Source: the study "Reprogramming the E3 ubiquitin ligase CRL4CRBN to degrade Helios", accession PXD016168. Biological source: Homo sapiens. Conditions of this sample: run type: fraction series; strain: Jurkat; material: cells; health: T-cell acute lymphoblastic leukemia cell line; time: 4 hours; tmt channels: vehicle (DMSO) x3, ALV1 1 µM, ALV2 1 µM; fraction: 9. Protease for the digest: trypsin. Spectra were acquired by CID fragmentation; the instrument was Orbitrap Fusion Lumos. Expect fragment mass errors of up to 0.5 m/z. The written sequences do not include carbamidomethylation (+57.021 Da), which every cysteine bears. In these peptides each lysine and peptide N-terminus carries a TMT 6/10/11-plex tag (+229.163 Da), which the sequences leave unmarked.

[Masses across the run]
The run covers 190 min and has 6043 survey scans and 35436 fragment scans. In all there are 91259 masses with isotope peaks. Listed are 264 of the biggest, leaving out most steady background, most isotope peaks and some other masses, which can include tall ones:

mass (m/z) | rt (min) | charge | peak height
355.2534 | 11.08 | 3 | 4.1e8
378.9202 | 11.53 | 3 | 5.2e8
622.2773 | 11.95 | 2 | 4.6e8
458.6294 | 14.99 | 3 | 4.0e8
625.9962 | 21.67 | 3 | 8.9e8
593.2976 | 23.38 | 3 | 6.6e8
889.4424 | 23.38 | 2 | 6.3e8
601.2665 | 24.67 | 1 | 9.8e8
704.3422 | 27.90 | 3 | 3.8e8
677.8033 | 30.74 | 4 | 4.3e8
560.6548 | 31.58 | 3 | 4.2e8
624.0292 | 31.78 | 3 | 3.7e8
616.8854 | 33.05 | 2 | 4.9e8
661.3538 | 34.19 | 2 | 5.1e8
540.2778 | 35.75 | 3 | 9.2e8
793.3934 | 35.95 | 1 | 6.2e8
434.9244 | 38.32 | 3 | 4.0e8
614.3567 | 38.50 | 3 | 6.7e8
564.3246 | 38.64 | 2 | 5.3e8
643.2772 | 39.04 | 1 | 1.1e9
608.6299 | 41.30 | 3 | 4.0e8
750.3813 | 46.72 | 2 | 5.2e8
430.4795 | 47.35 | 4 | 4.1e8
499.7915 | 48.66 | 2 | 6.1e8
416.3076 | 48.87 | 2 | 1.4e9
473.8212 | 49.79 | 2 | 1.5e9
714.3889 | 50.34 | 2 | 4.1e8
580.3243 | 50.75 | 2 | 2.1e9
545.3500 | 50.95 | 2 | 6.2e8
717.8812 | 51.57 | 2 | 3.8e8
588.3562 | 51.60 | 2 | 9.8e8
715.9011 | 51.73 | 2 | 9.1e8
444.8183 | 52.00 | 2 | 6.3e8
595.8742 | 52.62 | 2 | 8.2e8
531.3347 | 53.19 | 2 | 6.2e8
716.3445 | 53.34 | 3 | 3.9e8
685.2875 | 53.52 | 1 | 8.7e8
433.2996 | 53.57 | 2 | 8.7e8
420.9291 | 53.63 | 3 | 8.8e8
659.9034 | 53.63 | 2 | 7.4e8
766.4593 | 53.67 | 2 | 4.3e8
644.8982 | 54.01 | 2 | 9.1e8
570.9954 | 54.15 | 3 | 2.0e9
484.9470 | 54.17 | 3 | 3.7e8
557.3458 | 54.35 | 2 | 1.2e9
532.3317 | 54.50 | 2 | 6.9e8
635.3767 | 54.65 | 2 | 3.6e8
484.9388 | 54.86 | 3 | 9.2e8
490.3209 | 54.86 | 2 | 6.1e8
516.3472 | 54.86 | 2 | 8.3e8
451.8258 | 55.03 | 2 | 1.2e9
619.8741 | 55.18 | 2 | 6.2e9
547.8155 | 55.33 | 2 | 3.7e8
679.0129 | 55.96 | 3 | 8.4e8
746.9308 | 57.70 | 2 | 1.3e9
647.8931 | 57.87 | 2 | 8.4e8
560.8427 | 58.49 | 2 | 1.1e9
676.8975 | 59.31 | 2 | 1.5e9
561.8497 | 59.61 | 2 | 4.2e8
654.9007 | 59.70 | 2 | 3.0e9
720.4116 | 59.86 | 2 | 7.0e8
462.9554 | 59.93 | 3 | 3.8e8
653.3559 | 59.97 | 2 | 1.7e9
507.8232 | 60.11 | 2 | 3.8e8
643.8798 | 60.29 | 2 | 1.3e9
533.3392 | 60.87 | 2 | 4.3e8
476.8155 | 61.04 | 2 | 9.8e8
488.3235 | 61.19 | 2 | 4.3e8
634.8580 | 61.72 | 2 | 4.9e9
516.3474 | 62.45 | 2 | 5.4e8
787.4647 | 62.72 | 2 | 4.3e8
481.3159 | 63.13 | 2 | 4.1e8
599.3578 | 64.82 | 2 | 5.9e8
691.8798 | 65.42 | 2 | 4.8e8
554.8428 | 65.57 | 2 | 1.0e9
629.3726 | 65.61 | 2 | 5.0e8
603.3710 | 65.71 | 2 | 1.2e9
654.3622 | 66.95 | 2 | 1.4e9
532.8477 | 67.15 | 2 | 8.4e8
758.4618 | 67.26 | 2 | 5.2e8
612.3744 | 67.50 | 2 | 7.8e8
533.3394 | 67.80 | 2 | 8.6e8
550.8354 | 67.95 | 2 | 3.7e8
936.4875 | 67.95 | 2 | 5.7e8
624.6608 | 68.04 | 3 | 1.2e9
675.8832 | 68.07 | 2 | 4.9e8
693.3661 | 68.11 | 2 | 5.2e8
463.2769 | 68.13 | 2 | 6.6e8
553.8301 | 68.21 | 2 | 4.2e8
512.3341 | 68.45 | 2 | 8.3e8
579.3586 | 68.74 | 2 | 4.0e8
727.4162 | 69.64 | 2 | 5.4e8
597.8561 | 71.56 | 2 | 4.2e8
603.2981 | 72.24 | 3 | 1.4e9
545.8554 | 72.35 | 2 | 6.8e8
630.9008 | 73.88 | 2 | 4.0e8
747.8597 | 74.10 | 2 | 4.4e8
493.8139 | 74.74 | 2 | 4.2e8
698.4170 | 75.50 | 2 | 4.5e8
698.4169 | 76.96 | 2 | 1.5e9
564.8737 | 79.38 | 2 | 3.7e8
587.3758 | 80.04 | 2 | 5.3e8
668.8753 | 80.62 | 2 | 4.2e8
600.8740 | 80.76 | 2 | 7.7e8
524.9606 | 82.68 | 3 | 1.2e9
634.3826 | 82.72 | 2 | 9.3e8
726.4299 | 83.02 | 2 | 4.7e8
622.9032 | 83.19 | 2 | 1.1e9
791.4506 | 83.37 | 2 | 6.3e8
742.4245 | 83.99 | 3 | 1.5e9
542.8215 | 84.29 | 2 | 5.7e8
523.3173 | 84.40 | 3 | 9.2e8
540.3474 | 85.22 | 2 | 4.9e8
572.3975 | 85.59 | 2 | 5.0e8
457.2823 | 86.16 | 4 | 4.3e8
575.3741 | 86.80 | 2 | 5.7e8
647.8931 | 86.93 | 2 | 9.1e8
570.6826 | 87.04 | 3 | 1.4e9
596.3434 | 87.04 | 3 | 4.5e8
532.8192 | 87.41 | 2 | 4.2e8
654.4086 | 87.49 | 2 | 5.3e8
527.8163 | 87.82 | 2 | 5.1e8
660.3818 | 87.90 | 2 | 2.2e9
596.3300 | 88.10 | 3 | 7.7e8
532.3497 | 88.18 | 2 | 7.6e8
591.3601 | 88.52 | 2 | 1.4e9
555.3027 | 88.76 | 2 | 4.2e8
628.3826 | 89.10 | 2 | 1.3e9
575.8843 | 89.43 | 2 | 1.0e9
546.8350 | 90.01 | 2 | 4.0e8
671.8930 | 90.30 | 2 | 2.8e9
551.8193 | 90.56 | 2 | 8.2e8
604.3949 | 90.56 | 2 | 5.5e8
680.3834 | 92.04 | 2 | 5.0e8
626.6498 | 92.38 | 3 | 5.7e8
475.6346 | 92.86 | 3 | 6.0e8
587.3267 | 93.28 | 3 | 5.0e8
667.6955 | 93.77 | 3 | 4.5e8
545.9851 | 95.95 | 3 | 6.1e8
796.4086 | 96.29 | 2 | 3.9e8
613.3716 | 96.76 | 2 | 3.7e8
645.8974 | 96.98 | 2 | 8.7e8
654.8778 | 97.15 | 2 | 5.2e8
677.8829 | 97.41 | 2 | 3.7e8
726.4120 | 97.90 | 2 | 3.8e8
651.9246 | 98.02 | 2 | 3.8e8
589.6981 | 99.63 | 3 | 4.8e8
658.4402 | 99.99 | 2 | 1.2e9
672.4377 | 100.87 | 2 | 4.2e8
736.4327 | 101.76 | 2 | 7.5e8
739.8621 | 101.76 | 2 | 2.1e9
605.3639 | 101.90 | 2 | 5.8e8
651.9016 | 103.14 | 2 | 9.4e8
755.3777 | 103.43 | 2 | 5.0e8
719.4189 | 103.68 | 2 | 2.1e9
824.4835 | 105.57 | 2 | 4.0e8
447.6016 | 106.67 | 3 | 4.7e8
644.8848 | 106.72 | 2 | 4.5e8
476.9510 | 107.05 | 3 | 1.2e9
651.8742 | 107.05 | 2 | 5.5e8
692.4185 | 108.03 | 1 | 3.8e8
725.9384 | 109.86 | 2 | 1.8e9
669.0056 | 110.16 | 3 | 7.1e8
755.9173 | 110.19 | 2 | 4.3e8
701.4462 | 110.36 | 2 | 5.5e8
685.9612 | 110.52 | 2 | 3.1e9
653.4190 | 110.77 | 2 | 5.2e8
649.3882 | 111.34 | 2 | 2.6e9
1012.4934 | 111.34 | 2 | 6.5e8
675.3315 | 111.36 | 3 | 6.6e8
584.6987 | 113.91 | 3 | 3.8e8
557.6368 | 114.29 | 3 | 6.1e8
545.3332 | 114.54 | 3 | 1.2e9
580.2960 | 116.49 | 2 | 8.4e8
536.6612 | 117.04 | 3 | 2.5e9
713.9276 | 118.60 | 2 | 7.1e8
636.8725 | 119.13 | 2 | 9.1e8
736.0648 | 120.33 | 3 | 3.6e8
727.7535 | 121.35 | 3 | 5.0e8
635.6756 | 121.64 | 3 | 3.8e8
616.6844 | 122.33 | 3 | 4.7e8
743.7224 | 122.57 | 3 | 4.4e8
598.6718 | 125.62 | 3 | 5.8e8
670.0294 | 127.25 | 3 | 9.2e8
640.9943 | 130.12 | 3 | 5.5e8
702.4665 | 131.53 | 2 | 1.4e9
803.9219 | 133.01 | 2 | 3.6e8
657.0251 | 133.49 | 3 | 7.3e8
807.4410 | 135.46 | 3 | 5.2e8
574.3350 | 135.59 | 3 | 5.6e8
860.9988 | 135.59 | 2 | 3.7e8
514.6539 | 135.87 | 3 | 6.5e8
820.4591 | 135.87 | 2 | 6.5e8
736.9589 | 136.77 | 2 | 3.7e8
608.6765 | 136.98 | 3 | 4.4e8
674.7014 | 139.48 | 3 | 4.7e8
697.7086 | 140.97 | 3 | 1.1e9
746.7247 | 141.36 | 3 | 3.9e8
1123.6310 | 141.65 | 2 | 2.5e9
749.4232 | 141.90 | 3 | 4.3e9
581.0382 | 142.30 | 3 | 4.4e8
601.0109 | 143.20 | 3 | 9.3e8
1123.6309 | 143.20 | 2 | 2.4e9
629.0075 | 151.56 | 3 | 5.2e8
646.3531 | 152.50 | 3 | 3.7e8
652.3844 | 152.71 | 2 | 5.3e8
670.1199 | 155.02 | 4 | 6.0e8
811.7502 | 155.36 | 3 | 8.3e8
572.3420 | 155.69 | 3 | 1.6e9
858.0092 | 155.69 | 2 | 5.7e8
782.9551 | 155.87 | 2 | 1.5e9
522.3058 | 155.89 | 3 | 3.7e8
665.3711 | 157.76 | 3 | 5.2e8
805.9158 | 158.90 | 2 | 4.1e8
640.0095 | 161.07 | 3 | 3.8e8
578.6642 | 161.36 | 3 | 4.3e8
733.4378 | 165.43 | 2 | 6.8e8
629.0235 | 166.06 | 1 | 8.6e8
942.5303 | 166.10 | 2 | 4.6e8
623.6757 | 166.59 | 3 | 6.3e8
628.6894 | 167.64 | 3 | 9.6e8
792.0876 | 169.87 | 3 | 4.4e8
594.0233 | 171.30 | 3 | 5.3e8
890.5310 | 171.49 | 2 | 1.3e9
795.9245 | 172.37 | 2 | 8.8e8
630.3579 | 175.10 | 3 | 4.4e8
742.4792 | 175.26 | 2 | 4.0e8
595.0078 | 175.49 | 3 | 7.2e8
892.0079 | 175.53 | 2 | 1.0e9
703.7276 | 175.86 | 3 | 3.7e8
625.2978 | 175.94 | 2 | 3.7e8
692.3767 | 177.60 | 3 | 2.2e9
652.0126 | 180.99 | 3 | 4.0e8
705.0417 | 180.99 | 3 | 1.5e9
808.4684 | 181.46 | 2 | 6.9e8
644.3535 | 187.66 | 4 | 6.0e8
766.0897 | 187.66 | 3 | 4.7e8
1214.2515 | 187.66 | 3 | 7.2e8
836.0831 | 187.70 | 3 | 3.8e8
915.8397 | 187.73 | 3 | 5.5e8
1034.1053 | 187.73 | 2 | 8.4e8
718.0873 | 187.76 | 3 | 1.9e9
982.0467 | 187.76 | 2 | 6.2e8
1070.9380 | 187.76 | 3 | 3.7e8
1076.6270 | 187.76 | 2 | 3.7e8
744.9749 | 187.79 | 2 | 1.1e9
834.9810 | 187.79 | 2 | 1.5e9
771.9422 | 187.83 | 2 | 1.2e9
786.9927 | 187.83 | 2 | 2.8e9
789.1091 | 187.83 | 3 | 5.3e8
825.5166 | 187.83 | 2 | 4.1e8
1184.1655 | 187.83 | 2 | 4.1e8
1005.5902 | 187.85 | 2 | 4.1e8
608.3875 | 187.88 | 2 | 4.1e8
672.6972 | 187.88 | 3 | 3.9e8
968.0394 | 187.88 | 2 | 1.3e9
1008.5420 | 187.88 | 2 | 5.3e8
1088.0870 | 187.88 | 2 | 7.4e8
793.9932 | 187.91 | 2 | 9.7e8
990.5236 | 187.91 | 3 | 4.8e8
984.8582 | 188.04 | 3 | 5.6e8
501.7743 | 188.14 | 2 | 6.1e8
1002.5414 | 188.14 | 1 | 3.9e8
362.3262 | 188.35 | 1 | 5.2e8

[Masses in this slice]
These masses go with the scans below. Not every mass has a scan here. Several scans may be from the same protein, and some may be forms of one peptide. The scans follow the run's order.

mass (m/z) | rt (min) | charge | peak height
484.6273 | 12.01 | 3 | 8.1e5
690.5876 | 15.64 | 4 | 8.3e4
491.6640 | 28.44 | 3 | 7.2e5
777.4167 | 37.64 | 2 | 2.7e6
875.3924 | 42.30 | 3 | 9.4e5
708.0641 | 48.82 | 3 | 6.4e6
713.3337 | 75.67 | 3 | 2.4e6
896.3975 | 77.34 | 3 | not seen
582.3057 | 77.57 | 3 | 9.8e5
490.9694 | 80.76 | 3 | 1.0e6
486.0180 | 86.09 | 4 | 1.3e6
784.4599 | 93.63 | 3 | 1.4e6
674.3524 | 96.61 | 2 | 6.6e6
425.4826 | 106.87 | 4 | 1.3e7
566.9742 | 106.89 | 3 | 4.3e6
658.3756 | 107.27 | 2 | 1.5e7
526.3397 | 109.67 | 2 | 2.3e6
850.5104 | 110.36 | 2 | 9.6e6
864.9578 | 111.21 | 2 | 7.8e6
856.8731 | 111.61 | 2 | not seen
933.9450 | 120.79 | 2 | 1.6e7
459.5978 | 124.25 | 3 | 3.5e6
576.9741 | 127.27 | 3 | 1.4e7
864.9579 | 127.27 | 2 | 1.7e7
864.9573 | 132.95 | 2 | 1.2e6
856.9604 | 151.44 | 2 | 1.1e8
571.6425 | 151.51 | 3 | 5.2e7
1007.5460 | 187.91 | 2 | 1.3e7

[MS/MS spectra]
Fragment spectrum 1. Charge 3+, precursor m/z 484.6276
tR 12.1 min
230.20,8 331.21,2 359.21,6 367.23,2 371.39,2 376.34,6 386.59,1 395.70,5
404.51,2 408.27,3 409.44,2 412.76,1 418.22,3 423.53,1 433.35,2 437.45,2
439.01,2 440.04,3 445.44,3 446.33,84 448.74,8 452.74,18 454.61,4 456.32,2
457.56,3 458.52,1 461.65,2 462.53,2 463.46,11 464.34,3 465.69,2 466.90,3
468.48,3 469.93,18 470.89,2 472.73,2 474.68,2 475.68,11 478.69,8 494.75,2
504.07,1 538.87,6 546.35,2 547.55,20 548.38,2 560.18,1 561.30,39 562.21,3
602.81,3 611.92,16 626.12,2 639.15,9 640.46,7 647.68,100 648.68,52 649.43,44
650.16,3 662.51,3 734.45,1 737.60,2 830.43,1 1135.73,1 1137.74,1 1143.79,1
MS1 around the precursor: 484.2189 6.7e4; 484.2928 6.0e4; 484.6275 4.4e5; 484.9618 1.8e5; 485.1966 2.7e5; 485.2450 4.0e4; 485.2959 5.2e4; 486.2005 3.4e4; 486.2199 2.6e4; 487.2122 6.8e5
Interpreted peaks:
376.34 y1 +K
547.55 y6^2+
359.21 b1 +E
561.30 b3 +SD
662.51 b4 +T
437.45 y4-18^2+
331.21 a1
418.22 a2
446.33 b2 or y4^2+
478.69 precursor-18^3+
562.21 b3 iso1
Peptide call: ESDTGKK
Confidence: 99%
Next best: nothing close
Source protein: SWI/SNF complex subunit SMARCC1 (SMARCC1, Q92922)

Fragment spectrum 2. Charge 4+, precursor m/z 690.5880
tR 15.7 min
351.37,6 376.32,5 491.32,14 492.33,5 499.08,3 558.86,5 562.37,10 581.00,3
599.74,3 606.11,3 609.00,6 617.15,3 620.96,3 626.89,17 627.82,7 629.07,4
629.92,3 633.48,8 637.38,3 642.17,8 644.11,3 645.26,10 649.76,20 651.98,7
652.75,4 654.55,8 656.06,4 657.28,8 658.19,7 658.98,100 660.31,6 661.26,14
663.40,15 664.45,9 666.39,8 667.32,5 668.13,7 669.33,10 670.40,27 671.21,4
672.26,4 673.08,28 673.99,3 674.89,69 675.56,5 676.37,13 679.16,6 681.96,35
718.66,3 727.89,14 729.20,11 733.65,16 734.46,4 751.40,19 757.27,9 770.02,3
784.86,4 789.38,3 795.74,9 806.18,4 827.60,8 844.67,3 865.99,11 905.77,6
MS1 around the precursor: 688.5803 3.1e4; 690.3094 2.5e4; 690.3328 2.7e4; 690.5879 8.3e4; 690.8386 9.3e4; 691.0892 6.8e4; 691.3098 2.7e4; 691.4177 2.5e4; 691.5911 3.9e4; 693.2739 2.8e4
Interpreted peaks:
376.32 y1 +K
491.32 y2 +D
562.37 y3 +A
663.40 y4 +T
729.20 b10^2+
676.37 b16^3+
733.65 b18^3+ +AT
757.27 b19^3+ +A
795.74 b20^3+ +D
492.33 y2 iso1
Peptide call: READPDDHYQPGEGTQATADK
Confidence: 99%
Next best: nothing close
Source protein: Inositol 1,4,5-trisphosphate-gated calcium channel ITPR1 (ITPR1, Q14643)

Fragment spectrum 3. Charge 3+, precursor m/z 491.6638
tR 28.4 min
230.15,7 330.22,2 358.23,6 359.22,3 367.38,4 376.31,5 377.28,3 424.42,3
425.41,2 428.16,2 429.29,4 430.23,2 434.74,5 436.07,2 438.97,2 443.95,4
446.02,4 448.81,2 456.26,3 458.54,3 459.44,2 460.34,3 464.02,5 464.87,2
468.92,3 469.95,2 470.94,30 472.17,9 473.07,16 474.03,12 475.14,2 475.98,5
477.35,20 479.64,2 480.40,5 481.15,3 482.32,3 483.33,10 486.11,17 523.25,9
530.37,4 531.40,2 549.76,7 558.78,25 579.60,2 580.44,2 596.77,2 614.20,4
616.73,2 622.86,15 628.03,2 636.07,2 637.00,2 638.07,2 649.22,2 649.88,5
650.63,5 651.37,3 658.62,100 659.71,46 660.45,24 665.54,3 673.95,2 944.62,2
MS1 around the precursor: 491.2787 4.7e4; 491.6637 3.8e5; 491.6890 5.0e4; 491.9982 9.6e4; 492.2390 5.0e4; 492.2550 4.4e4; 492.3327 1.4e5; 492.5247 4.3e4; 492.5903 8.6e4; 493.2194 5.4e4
Interpreted peaks:
376.31 y1 +K
523.25 y5^2+
558.78 y6^2+ +A
429.29 b2 +QA
530.37 b3 +T
330.22 a1
486.11 precursor-18^3+
Peptide call: QATPLKK
Confidence: 95%
Next best: nothing close
Source protein: DDB1- and CUL4-associated factor 13 (DCAF13, Q9NV06)

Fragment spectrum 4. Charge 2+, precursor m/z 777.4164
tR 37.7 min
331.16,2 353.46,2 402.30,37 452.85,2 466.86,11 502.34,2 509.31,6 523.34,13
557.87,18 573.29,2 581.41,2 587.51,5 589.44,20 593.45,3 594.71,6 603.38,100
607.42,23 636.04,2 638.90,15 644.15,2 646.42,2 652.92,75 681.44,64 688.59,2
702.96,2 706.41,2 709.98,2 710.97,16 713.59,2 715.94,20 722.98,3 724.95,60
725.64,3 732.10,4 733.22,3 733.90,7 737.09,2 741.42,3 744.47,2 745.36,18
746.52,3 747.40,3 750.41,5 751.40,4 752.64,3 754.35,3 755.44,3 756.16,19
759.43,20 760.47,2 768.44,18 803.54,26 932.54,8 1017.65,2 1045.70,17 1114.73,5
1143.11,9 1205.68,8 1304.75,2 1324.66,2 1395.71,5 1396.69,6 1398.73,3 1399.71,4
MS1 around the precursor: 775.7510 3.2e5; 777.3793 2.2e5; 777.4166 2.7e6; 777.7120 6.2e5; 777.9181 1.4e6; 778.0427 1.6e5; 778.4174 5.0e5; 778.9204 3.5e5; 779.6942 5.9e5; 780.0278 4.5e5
Interpreted peaks:
509.31 y5
587.51 b1 +K
688.59 b2 +T
803.54 b3 +D
932.54 b4 +E
1045.70 b5 +L
523.34 b5^2+
1205.68 b6 +C
603.38 b6^2+
1304.75 b7 +V
652.92 b7^2+
681.44 b8^2+ +G
724.95 b9^2+ +S
331.16 y4-18
715.94 b9-18^2+
1017.65 a5
768.44 precursor-18^2+
Peptide call: KTDELCVGSS
Confidence: 99%
Next best: nothing close
Source protein: Zinc finger protein Rlf (RLF, Q13129)

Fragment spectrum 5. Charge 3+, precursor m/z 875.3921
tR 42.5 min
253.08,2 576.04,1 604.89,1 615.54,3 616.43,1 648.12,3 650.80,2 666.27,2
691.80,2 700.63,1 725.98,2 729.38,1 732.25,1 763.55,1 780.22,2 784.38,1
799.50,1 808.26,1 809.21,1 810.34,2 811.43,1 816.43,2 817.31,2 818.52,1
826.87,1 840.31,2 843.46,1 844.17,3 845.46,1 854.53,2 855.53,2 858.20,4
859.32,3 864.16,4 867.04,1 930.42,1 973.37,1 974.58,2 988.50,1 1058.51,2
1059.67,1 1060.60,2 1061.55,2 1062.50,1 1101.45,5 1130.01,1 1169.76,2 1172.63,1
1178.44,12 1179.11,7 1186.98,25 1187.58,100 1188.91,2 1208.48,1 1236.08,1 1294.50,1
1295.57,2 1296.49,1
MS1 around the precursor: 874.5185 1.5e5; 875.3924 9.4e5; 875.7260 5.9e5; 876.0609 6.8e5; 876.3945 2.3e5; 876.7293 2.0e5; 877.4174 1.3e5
Interpreted peaks:
253.08 y2 +PH
648.12 y11^2+
816.43 b8
1186.98 b24^2+
1178.44 b24-17^2+
Peptide call: GSGPSGGSGGGANGTSFSYTFHGDPH
Confidence: 90%
Next best: nothing close
Source protein: DnaJ homolog subfamily B member 1 (DNAJB1, P25685)

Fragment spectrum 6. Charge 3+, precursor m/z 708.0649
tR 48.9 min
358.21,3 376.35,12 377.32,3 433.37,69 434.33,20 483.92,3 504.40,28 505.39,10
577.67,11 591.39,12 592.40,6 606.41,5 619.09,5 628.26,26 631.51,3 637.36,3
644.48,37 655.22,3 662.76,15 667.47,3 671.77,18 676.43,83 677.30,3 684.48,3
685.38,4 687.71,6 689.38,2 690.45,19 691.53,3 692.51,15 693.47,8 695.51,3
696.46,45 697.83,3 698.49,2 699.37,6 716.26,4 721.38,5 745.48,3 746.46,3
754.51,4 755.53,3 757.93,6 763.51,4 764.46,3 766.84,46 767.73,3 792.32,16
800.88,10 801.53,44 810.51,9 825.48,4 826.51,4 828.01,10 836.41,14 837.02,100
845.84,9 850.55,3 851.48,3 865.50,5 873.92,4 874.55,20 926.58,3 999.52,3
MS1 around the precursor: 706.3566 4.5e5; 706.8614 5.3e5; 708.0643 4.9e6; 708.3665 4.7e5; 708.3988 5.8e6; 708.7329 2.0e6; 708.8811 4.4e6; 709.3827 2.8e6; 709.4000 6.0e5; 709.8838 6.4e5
Interpreted peaks:
376.35 y1 +K
433.37 y2 +G
504.40 y3 +A
591.39 y4 +S
692.51 y5 +T
763.51 y6 +A
850.55 y7 +S
358.21 b1 +Q
754.51 b5
926.58 b7 +AT
766.84 b14^2+
845.84 b16^2+ +SA
745.48 y6-18
746.46 y6-17
577.67 b10-18^2+
836.41 b16-18^2+
377.32 y1 iso1
434.33 y2 iso1
505.39 y3 iso1
592.40 y4 iso1
693.47 y5 iso1
Peptide call: QPSLVATGSTTSATSAGK
Confidence: 99%
Next best: nothing close
Source protein: Selenocysteine insertion sequence-binding protein 2-like (SECISBP2L, Q93073)

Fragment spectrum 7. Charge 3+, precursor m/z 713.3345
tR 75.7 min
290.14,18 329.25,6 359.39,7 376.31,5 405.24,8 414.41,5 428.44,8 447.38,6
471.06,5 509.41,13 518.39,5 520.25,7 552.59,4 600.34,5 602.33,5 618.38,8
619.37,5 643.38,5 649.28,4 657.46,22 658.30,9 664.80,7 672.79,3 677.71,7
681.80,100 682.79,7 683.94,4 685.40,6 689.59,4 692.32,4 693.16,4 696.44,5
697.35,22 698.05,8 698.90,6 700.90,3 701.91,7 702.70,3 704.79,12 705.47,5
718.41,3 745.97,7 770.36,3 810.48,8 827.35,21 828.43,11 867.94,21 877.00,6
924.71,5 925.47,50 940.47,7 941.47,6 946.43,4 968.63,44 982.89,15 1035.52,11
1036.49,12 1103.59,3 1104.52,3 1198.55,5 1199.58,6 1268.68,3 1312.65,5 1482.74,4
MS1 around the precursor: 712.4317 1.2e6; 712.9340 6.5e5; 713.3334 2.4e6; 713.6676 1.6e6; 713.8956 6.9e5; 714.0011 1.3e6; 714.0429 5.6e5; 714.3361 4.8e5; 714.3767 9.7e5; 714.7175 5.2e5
Interpreted peaks:
290.14 y2 +DR
405.24 y3 +N(deam)
520.25 y4 +D
657.46 y5 +H
770.36 y6 +L
827.35 y7 +G
414.41 y7^2+
940.47 y8 +L
1103.59 y9 +Y
329.25 b1 +V
618.38 b3 +CE
1035.52 b7
1198.55 b8 +Y
982.89 b15^2+
946.43 b6-18
658.30 y5 iso1
828.43 y7 iso1
Peptide call: VCEVCSAYLGLHDN(deam)DR
Confidence: 98%
Next best: nothing close
Source protein: Putative RNA-binding protein Luc7-like 2 (LUC7L2, Q9Y383) (or a close relative)

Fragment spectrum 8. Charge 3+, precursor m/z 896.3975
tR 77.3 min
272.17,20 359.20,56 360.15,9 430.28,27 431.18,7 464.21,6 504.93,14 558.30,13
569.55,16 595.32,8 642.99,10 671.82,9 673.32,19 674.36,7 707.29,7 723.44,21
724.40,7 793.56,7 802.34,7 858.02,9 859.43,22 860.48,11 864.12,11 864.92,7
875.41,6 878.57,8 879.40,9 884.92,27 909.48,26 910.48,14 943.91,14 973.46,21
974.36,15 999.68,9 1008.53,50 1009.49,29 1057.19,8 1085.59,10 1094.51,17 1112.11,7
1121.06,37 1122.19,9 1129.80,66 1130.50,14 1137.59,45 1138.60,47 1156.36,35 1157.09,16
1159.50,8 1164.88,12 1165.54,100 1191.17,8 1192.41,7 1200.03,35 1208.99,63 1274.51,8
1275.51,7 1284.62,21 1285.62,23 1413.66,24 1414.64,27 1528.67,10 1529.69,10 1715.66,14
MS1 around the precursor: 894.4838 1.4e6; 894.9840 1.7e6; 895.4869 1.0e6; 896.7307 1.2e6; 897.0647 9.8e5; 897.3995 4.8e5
Interpreted peaks:
272.17 y2 +PR
359.20 y3 +S
430.28 y4 +A
558.30 y6 +GA
673.32 y7 +D
802.34 y8 +E
859.43 y9 +G
973.46 y10 +N
1159.50 y12 +GE
1274.51 y13 +D
464.21 b2 +AY
595.32 b3 +M
723.44 b4 +Q
909.48 b6 +GE
1008.53 b7 +V
504.93 b7^2+
1137.59 b8 +E
1284.62 b9 +F
642.99 b9^2+
1413.66 b10 +E
707.29 b10^2+
1528.67 b11 +D
793.56 b12^2+ +G
858.02 b13^2+ +E
943.91 b15^2+ +NG
1129.80 b19^2+
1164.88 b20^2+ +A
1208.99 b21^2+ +S
1156.36 b20-18^2+
360.15 y3 iso1
431.18 y4 iso1
674.36 y7 iso1
724.40 b4 iso1
860.48 y9 iso1
910.48 b6 iso1
974.36 y10 iso1
1009.49 b7 iso1
1275.51 y13 iso1
1414.64 b10 iso1
1529.69 b11 iso1
Peptide call: AYMQGEVEFEDGENGEDGAASPR
Confidence: 99%
Next best: nothing close
Source protein: Inositol 1,4,5-trisphosphate-gated calcium channel ITPR1 (ITPR1, Q14643)

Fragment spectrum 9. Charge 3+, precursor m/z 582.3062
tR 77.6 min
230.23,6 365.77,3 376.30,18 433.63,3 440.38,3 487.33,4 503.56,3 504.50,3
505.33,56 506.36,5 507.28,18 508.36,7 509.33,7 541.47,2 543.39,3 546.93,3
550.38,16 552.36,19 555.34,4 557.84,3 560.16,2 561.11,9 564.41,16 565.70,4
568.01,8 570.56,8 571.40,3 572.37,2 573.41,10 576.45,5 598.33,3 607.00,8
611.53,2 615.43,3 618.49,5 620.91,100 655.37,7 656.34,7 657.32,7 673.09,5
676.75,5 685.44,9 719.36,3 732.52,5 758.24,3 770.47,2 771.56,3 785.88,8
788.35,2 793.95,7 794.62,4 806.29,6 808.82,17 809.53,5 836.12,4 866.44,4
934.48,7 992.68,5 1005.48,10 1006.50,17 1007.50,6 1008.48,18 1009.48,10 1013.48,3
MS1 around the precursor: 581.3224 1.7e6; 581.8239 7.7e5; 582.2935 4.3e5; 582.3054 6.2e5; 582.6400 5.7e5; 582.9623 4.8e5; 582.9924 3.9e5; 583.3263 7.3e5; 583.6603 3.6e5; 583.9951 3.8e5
Interpreted peaks:
376.30 y1 +K
505.33 y2 +E
618.49 y3 +I
732.52 y4 +N
440.38 y5^2+ +M(ox)
719.36 b4
866.44 b5 +F
1013.48 b6 +M(ox)
507.28 b6^2+
564.41 b7^2+ +N
620.91 b8^2+ +I
685.44 b9^2+ +E
487.33 y2-18
1008.48 y6-18
506.36 y2 iso1
1009.48 y6-18 iso1
Peptide call: NVEM(ox)FM(ox)NIEK
Confidence: 99%
Next best: nothing close
Source protein: SWI/SNF complex subunit SMARCC1 (SMARCC1, Q92922)

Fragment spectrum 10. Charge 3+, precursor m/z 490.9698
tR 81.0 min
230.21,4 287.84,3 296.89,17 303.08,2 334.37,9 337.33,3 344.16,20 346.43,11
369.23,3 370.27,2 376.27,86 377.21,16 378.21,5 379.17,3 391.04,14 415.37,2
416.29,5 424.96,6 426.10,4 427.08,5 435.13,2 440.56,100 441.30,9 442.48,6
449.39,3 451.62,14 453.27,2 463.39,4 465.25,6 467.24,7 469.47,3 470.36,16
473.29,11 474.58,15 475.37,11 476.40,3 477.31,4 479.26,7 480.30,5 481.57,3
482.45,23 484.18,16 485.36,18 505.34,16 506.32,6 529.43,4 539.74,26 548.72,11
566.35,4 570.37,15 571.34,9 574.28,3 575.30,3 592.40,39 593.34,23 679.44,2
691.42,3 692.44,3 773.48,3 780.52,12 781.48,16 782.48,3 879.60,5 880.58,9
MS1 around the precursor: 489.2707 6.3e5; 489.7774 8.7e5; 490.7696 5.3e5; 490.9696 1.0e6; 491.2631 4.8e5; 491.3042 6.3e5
Interpreted peaks:
376.27 y1 +K
505.34 y2 +E
592.40 y3 +S
296.89 y3^2+
691.42 y4 +V
346.43 y4^2+
451.62 y6^2+ +PL
570.37 b4
334.37 b5^2+ +P
780.52 b6 +L
391.04 b6^2+
879.60 b7 +V
440.56 b7^2+
484.18 b8^2+ +S
548.72 b9^2+ +E
575.30 y3-17
453.27 b3-18
485.36 precursor-18^3+
377.21 y1 iso1
506.32 y2 iso1
Peptide call: PGSVPLVSEK
Confidence: 99%
Next best: nothing close
Source protein: DDB1- and CUL4-associated factor 13 (DCAF13, Q9NV06)

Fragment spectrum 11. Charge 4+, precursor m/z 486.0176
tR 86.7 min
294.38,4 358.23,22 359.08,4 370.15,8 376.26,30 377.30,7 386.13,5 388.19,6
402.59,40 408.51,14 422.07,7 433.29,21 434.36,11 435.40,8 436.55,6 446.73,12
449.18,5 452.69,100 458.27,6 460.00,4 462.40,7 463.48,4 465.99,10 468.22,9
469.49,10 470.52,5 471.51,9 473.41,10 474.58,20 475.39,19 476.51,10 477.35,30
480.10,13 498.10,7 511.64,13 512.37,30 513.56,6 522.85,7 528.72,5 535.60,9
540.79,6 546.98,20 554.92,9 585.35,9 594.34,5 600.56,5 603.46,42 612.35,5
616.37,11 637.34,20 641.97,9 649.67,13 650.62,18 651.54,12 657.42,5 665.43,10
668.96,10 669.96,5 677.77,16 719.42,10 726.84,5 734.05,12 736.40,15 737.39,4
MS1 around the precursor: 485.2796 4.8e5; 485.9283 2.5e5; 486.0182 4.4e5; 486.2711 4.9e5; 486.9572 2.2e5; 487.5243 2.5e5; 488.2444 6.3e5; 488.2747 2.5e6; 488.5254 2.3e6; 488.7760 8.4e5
Interpreted peaks:
376.26 y1 +K
612.35 y3 +HV
554.92 y7^2+
603.46 y8^2+ +P
402.59 y8^3+
637.34 b3 +EMF
736.40 b4 +V
535.60 b7^2+ +PHV
665.43 b9^2+ +ME
734.05 b10^2+ +H
358.23 y1-18
377.30 y1 iso1
737.39 b4 iso1
Peptide call: EMFVPHVMEHVK
Confidence: 99%
Next best: nothing close
Source protein: Zinc finger protein Rlf (RLF, Q13129)

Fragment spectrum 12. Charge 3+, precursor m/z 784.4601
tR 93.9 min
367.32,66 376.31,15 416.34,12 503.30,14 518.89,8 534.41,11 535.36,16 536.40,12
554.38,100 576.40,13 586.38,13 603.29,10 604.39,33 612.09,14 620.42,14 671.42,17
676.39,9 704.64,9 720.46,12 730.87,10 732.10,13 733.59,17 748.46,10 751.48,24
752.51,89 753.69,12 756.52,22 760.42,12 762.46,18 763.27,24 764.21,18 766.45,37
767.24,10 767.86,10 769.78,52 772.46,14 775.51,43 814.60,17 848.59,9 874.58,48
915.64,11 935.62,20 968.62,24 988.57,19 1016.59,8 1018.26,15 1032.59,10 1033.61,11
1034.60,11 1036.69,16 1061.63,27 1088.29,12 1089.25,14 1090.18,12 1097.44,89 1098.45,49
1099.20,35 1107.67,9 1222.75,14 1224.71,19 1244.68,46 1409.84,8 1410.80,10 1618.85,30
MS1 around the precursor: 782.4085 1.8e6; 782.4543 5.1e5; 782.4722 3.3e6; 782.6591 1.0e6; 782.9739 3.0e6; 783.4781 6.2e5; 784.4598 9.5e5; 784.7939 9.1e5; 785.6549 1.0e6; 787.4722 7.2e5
Interpreted peaks:
376.31 y1 +K
733.59 y2 +K
367.32 y2^2+
848.59 y3 +D
935.62 y4 +S
1036.69 y5 +T
518.89 y5^2+
1107.67 y6 +A
554.38 y6^2+
1222.75 y7 +D
612.09 y7^2+
769.78 y10^2+ +TTL
874.58 y12^2+ +PL
968.62 y14^2+ +ST
1018.26 y15^2+ +V
416.34 b2 +SV
503.30 b3 +S
604.39 b4 +T
814.60 b6 +PL
915.64 b7 +T
1016.59 b8 +T
1244.68 b10 +LD
752.51 b13^2+ +ATS
1618.85 b14 +D
988.57 b15^2+ +K
586.38 b4-18
576.40 a4
Peptide call: SVSTPLTTLDATSDKK
Confidence: 99%
Next best: nothing close
Source protein: Glutamine and serine-rich protein 1 (QSER1, Q2KHR3)

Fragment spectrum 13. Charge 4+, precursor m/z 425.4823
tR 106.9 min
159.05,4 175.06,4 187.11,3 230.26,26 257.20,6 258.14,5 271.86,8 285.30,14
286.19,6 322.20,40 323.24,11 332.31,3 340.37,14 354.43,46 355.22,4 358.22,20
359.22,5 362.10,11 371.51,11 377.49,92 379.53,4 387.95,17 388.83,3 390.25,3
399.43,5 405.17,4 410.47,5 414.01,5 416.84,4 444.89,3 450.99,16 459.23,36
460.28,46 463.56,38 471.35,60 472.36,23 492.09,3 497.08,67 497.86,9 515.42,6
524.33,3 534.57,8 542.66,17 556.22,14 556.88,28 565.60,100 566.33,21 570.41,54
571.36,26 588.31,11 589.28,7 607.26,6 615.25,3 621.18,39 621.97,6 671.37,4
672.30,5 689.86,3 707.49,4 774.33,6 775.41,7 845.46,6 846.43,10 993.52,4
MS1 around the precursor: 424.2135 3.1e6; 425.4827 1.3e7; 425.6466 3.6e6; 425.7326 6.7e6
Interpreted peaks:
175.06 y1 +R
322.20 y2 +F
459.23 y3 +H
230.26 y3^2+
588.31 y4 +E
774.33 y5 +W
387.95 y5^2+
845.46 y6 +A
497.08 y7^2+ +F
565.60 y8^2+ +H
377.49 y8^3+
671.37 y10^2+ +LV
358.22 b1 +Q
471.35 b2 +L
570.41 b3 +V
707.49 b4 +H
354.43 b4^2+
463.56 b6^2+ +FA
621.18 b8^2+ +WE
460.28 b9^3+ +H
556.22 b7^2+ or y8-18^2+
159.05 Imm-W
359.22 b1 iso1
472.36 b2 iso1
571.36 b3 iso1
Peptide call: QLVHFAWEHFR
Confidence: 99%
Next best: nothing close
Source protein: Opioid growth factor receptor (OGFR, Q9NZT2)

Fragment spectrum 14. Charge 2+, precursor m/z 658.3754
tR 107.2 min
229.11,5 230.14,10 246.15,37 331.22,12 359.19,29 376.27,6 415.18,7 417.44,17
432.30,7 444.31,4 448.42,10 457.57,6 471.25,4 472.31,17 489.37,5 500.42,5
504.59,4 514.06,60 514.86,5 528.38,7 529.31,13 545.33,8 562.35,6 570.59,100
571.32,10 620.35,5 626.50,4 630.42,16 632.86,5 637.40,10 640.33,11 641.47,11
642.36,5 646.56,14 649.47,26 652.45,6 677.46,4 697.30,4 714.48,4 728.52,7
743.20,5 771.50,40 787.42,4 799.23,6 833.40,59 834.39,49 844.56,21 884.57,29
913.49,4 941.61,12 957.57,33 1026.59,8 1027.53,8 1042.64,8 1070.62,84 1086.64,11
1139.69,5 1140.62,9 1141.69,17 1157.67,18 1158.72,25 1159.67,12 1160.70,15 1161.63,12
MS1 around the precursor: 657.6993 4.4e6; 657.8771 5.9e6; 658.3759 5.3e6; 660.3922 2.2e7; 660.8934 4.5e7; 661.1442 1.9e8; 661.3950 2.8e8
Interpreted peaks:
246.15 y2 +AR
432.30 y4 +GE
545.33 y5 +L
787.42 y7 +EL
844.56 y8 +G
957.57 y9 +L
359.19 b1 +E
472.31 b2 +L
529.31 b3 +G
771.50 b5 +EL
884.57 b6 +L
941.61 b7 +G
1070.62 b8 +E
1141.69 b9 +A
229.11 y2-17
415.18 y4-17
528.38 y5-17
331.22 a1
444.31 a2
630.42 a4
1042.64 a8
640.33 b4-18 or y6-18
641.47 y6-17 or b4-17
649.47 precursor-18^2+
Peptide call: ELGELLGEAR
Confidence: 99%
Next best: nothing close
Source protein: BTB/POZ domain-containing adapter for CUL3-mediated RhoA degradation protein 1 (KCTD13, Q8WZ19)

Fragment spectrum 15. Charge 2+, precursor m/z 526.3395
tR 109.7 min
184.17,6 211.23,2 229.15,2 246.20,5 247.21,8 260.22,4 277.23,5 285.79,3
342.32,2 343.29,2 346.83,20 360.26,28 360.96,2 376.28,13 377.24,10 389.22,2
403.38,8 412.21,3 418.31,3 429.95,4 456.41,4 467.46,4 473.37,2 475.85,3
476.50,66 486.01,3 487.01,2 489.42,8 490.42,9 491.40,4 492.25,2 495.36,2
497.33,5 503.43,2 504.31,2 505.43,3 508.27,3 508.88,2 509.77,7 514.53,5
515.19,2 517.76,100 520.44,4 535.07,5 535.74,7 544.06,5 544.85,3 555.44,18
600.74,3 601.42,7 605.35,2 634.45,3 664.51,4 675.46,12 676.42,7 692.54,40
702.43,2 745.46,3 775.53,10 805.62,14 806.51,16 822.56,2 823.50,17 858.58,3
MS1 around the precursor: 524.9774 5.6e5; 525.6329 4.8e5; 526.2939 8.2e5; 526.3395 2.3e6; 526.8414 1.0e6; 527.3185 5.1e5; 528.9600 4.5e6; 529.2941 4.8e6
Interpreted peaks: none
Peptide call: no reliable match

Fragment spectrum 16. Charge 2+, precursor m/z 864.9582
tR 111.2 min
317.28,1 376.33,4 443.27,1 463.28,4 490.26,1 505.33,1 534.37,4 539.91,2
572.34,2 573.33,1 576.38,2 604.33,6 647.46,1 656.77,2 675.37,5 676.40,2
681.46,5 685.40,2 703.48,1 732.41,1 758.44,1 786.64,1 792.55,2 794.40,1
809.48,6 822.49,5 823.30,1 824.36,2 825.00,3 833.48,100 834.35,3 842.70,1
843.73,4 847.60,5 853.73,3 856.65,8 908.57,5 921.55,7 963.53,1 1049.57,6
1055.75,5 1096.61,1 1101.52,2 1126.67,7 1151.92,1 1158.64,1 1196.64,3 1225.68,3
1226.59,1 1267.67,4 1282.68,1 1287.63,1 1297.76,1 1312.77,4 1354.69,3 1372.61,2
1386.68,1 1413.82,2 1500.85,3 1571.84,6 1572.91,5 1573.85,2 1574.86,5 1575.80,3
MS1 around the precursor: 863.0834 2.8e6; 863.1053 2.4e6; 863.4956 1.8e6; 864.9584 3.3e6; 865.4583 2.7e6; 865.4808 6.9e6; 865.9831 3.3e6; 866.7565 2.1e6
Interpreted peaks:
376.33 y1 +K
833.48 b5-17
675.37 a4
822.49 a5
1196.64 a8
834.35 b5-17 iso1
Peptide call: NVEMFM(ox)NIEK
Confidence: 90%
Next best: NVEM(ox)FMNIEK, probability 5%
The fragments leave the site open.
Source protein: SWI/SNF complex subunit SMARCC1 (SMARCC1, Q92922)

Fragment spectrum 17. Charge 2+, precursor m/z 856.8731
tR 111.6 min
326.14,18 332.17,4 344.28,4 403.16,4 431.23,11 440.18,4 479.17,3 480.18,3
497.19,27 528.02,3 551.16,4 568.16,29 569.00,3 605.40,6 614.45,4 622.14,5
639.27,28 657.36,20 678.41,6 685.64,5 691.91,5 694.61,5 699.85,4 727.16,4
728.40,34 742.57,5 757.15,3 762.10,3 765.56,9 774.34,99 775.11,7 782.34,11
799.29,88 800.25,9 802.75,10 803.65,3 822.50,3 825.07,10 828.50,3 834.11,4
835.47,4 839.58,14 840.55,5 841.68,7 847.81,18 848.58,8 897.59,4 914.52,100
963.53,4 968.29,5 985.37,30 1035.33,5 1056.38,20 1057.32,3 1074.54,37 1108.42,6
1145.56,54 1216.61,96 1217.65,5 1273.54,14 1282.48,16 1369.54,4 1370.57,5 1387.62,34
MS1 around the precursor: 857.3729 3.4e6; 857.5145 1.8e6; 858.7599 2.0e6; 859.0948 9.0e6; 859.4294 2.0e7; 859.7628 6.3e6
Interpreted peaks:
326.14 y2 +CF
440.18 y3 +N
497.19 y4 +G
568.16 y5 +A
639.27 y6 +A
799.29 y7 +C
985.37 y8 +W
1056.38 y9 +A
1282.48 y11 +PE
344.28 b1 +N
431.23 b2 +S
657.36 b4 +PE
728.40 b5 +A
914.52 b6 +W
1074.54 b7 +C
1145.56 b8 +A
1216.61 b9 +A
1273.54 b10 +G
1387.62 b11 +N
479.17 y4-18
551.16 y5-17
782.34 y7-17
968.29 y8-17
1370.57 b11-17
403.16 a2
847.81 precursor-18^2+
569.00 y5 iso1
800.25 y7 iso1
1057.32 y9 iso1
1217.65 b9 iso1
Peptide call: NSPEAWCAAGNCF
Confidence: 99%
Next best: nothing close
Source protein: Cell division cycle protein 27 homolog (CDC27, P30260)

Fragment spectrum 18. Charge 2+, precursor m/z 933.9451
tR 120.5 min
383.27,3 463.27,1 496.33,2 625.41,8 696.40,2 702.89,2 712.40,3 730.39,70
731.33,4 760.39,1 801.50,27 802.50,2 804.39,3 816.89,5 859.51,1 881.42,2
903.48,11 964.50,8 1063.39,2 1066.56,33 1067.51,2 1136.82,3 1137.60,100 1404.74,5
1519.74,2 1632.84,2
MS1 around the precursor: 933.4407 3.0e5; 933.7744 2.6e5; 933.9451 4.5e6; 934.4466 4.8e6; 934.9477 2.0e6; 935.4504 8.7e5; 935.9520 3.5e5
Interpreted peaks: none
Peptide call: unassigned

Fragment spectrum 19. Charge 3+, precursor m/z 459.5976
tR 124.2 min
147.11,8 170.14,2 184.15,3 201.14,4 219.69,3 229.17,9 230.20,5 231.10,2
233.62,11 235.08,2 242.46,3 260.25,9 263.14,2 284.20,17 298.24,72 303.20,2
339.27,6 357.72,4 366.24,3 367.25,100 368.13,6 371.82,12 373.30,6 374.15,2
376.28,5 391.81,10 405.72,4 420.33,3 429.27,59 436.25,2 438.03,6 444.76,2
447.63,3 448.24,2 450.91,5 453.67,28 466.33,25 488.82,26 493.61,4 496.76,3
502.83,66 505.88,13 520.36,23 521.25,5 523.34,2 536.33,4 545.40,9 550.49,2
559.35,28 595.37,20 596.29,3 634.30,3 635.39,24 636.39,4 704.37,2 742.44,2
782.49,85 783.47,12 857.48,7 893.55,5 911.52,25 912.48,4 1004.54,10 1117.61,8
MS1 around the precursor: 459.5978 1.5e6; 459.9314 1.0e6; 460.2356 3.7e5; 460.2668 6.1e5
Interpreted peaks:
201.14 y3^2+ +LLR
635.39 y5 +M(ox)S
502.83 y9^2+
742.44 b6
371.82 b6^2+
488.82 b8^2+ +M(ox)S
545.40 b9^2+ +L
436.25 b7-18^2+
536.33 b9-18^2+
453.67 precursor-18^3+
636.39 y5 iso1
Peptide call: AAAEGLM(ox)SLLR
Confidence: 85%
Next best: none of these, probability 15%
Source protein: Cell division cycle protein 27 homolog (CDC27, P30260)

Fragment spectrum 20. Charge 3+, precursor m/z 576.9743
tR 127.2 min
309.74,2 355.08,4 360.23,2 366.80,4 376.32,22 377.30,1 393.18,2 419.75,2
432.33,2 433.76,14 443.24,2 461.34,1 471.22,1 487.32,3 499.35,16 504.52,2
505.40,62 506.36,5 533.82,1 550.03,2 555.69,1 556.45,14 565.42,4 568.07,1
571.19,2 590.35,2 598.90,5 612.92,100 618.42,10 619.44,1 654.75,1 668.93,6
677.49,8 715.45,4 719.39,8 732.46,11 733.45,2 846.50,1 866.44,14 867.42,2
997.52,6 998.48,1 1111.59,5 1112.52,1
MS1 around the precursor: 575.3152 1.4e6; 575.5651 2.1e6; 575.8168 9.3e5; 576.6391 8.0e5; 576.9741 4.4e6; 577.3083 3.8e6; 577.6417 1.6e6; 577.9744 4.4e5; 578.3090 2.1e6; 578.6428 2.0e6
Against scan 9, this peptide measures about 16.00 Da lighter. The peaks in common include scan 9's b4, b5, y1, y2, y3 and y4. Shifted by that mass, divided by the ion's charge: scan 9's b6 to 997.52, b6^2+ to 499.35, b7^2+ to 556.45, b8^2+ to 612.92, b9^2+ to 677.49.
Interpreted peaks:
376.32 y1 +K
505.40 y2 +E
618.42 y3 +I
309.74 y3^2+
732.46 y4 +N
366.80 y4^2+
432.33 y5^2+ +M
719.39 b4
360.23 b4^2+
866.44 b5 +F
433.76 b5^2+
997.52 b6 +M
499.35 b6^2+
1111.59 b7 +N
556.45 b7^2+
612.92 b8^2+ +I
677.49 b9^2+ +E
487.32 y2-18
715.45 y4-17
377.30 y1 iso1
506.36 y2 iso1
619.44 y3 iso1
733.45 y4 iso1
867.42 b5 iso1
998.48 b6 iso1
1112.52 b7 iso1
Peptide call: NVEM(ox)FMNIEK
Confidence: 99%
Next best: nothing close
Source protein: SWI/SNF complex subunit SMARCC1 (SMARCC1, Q92922)

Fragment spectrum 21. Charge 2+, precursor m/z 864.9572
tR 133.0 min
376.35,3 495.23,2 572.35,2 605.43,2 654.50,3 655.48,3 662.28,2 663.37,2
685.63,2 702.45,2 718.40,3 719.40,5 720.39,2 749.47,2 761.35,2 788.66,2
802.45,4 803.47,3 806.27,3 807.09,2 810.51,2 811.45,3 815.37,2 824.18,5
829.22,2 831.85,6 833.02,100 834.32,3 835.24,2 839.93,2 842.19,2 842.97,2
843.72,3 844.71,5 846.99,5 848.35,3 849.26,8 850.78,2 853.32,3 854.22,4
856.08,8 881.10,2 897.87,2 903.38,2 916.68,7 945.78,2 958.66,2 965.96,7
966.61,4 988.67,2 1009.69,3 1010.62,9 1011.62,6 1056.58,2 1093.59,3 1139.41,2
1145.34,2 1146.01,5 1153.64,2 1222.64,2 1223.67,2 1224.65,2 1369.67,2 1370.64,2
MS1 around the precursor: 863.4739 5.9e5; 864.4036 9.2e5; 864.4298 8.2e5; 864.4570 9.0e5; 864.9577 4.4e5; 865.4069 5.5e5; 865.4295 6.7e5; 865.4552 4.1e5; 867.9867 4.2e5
Interpreted peaks:
376.35 y1 +K
1010.62 y6
719.40 b4
1224.65 b8
848.35 b5-18
849.26 b5-17
1093.59 b7-18
856.08 precursor-18^2+
720.39 b4 iso1
1011.62 y6 iso1
Peptide call: NVEM(ox)FMNIEK
Confidence: 90%
Next best: nothing close
Source protein: SWI/SNF complex subunit SMARCC1 (SMARCC1, Q92922)

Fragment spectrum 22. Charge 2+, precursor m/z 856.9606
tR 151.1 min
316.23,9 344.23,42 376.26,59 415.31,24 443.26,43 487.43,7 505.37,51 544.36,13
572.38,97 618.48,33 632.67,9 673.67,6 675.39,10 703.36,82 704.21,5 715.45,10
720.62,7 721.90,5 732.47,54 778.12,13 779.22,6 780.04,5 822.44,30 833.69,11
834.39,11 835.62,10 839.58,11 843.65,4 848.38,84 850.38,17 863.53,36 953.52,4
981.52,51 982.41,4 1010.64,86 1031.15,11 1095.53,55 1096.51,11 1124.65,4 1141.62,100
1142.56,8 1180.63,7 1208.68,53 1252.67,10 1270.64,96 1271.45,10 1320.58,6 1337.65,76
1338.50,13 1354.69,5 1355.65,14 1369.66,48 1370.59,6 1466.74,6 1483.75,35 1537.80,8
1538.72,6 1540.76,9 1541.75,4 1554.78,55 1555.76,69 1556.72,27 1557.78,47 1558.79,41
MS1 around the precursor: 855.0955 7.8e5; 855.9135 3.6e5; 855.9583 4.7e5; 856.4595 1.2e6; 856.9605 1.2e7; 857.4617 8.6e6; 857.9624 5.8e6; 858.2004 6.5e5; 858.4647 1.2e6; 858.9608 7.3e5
Against scan 21, the neutral mass is about 15.99 Da lighter. Shared peaks include scan 21's y1 and y6. Shifted by that mass: scan 21's b4 to 703.36, b8 to 1208.68.
Interpreted peaks:
376.26 y1 +K
505.37 y2 +E
618.48 y3 +I
732.47 y4 +N
863.53 y5 +M
1010.64 y6 +F
1141.62 y7 +M
1270.64 y8 +E
1369.66 y9 +V
344.23 b1 +N
443.26 b2 +V
572.38 b3 +E
703.36 b4 +M
850.38 b5 +F
981.52 b6 +M
1095.53 b7 +N
1208.68 b8 +I
1337.65 b9 +E
487.43 y2-18
715.45 y4-17
1124.65 y7-17
1252.67 y8-18
1320.58 b9-17
316.23 a1
415.31 a2
544.36 a3
675.39 a4
953.52 a6
1180.63 a8
704.21 b4 iso1
982.41 b6 iso1
1096.51 b7 iso1
1142.56 y7 iso1
1271.45 y8 iso1
1338.50 b9 iso1
1370.59 y9 iso1
Peptide call: NVEMFMNIEK
Confidence: 99%
Next best: nothing close
Source protein: SWI/SNF complex subunit SMARCC1 (SMARCC1, Q92922)

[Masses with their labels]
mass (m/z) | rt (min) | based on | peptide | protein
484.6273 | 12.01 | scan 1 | ESDTGKK | SMARCC1
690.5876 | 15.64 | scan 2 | READPDDHYQPGEGTQATADK | ITPR1
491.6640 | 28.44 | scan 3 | QATPLKK | DCAF13
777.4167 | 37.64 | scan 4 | KTDELCVGSS | RLF
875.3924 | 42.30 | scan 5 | GSGPSGGSGGGANGTSFSYTFHGDPH | DNAJB1
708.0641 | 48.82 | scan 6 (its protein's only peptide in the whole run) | QPSLVATGSTTSATSAGK | SECISBP2L (rests on one peptide)
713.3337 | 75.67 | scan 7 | VCEVCSAYLGLHDN(deam)DR | LUC7L2 (or a close relative)
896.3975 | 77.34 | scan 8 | AYMQGEVEFEDGENGEDGAASPR | ITPR1
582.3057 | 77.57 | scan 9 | NVEM(ox)FM(ox)NIEK | SMARCC1
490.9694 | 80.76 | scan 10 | PGSVPLVSEK | DCAF13
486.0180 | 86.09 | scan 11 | EMFVPHVMEHVK | RLF
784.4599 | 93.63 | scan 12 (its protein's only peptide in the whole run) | SVSTPLTTLDATSDKK | QSER1 (rests on one peptide)
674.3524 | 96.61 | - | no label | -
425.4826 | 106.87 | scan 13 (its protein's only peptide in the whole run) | QLVHFAWEHFR | OGFR (rests on one peptide)
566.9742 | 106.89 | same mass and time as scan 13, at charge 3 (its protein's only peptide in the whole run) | QLVHFAWEHFR | OGFR (rests on one peptide)
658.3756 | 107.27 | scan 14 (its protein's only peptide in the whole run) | ELGELLGEAR | KCTD13 (rests on one peptide)
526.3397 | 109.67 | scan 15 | no label | -
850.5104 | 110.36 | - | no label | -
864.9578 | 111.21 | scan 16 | NVEMFM(ox)NIEK (site uncertain) | SMARCC1
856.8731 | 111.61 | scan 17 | NSPEAWCAAGNCF | CDC27
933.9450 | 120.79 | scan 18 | no label | -
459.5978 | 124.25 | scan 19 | AAAEGLM(ox)SLLR | CDC27
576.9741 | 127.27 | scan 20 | NVEM(ox)FMNIEK | SMARCC1
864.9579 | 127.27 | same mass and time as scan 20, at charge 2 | NVEM(ox)FMNIEK | SMARCC1
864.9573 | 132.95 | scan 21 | NVEM(ox)FMNIEK | SMARCC1
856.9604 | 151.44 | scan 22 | NVEMFMNIEK | SMARCC1
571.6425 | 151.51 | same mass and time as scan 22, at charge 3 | NVEMFMNIEK | SMARCC1
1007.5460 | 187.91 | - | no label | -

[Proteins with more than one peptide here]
- Scans 1, 9, 16, 20, 21 and 22: 2 peptides of SWI/SNF complex subunit SMARCC1 (SMARCC1, Q92922). These scans cover residues 148-157 and 849-855 of its 1105 residues.
- Scans 2 and 8: 2 peptides of Inositol 1,4,5-trisphosphate-gated calcium channel ITPR1 (ITPR1, Q14643). These scans cover residues 1940-1960 and 2136-2158 of its 2758 residues.
- Scans 3 and 10: 2 peptides of DDB1- and CUL4-associated factor 13 (DCAF13, Q9NV06). These scans cover residues 228-234 and 427-436 of its 445 residues.
- Scans 4 and 11: 2 peptides of Zinc finger protein Rlf (RLF, Q13129). These scans cover residues 595-606 and 1905-1914 of its 1914 residues.
- Scans 17 and 19: 2 peptides of Cell division cycle protein 27 homolog (CDC27, P30260). These scans cover residues 457-467 and 565-577 of its 824 residues.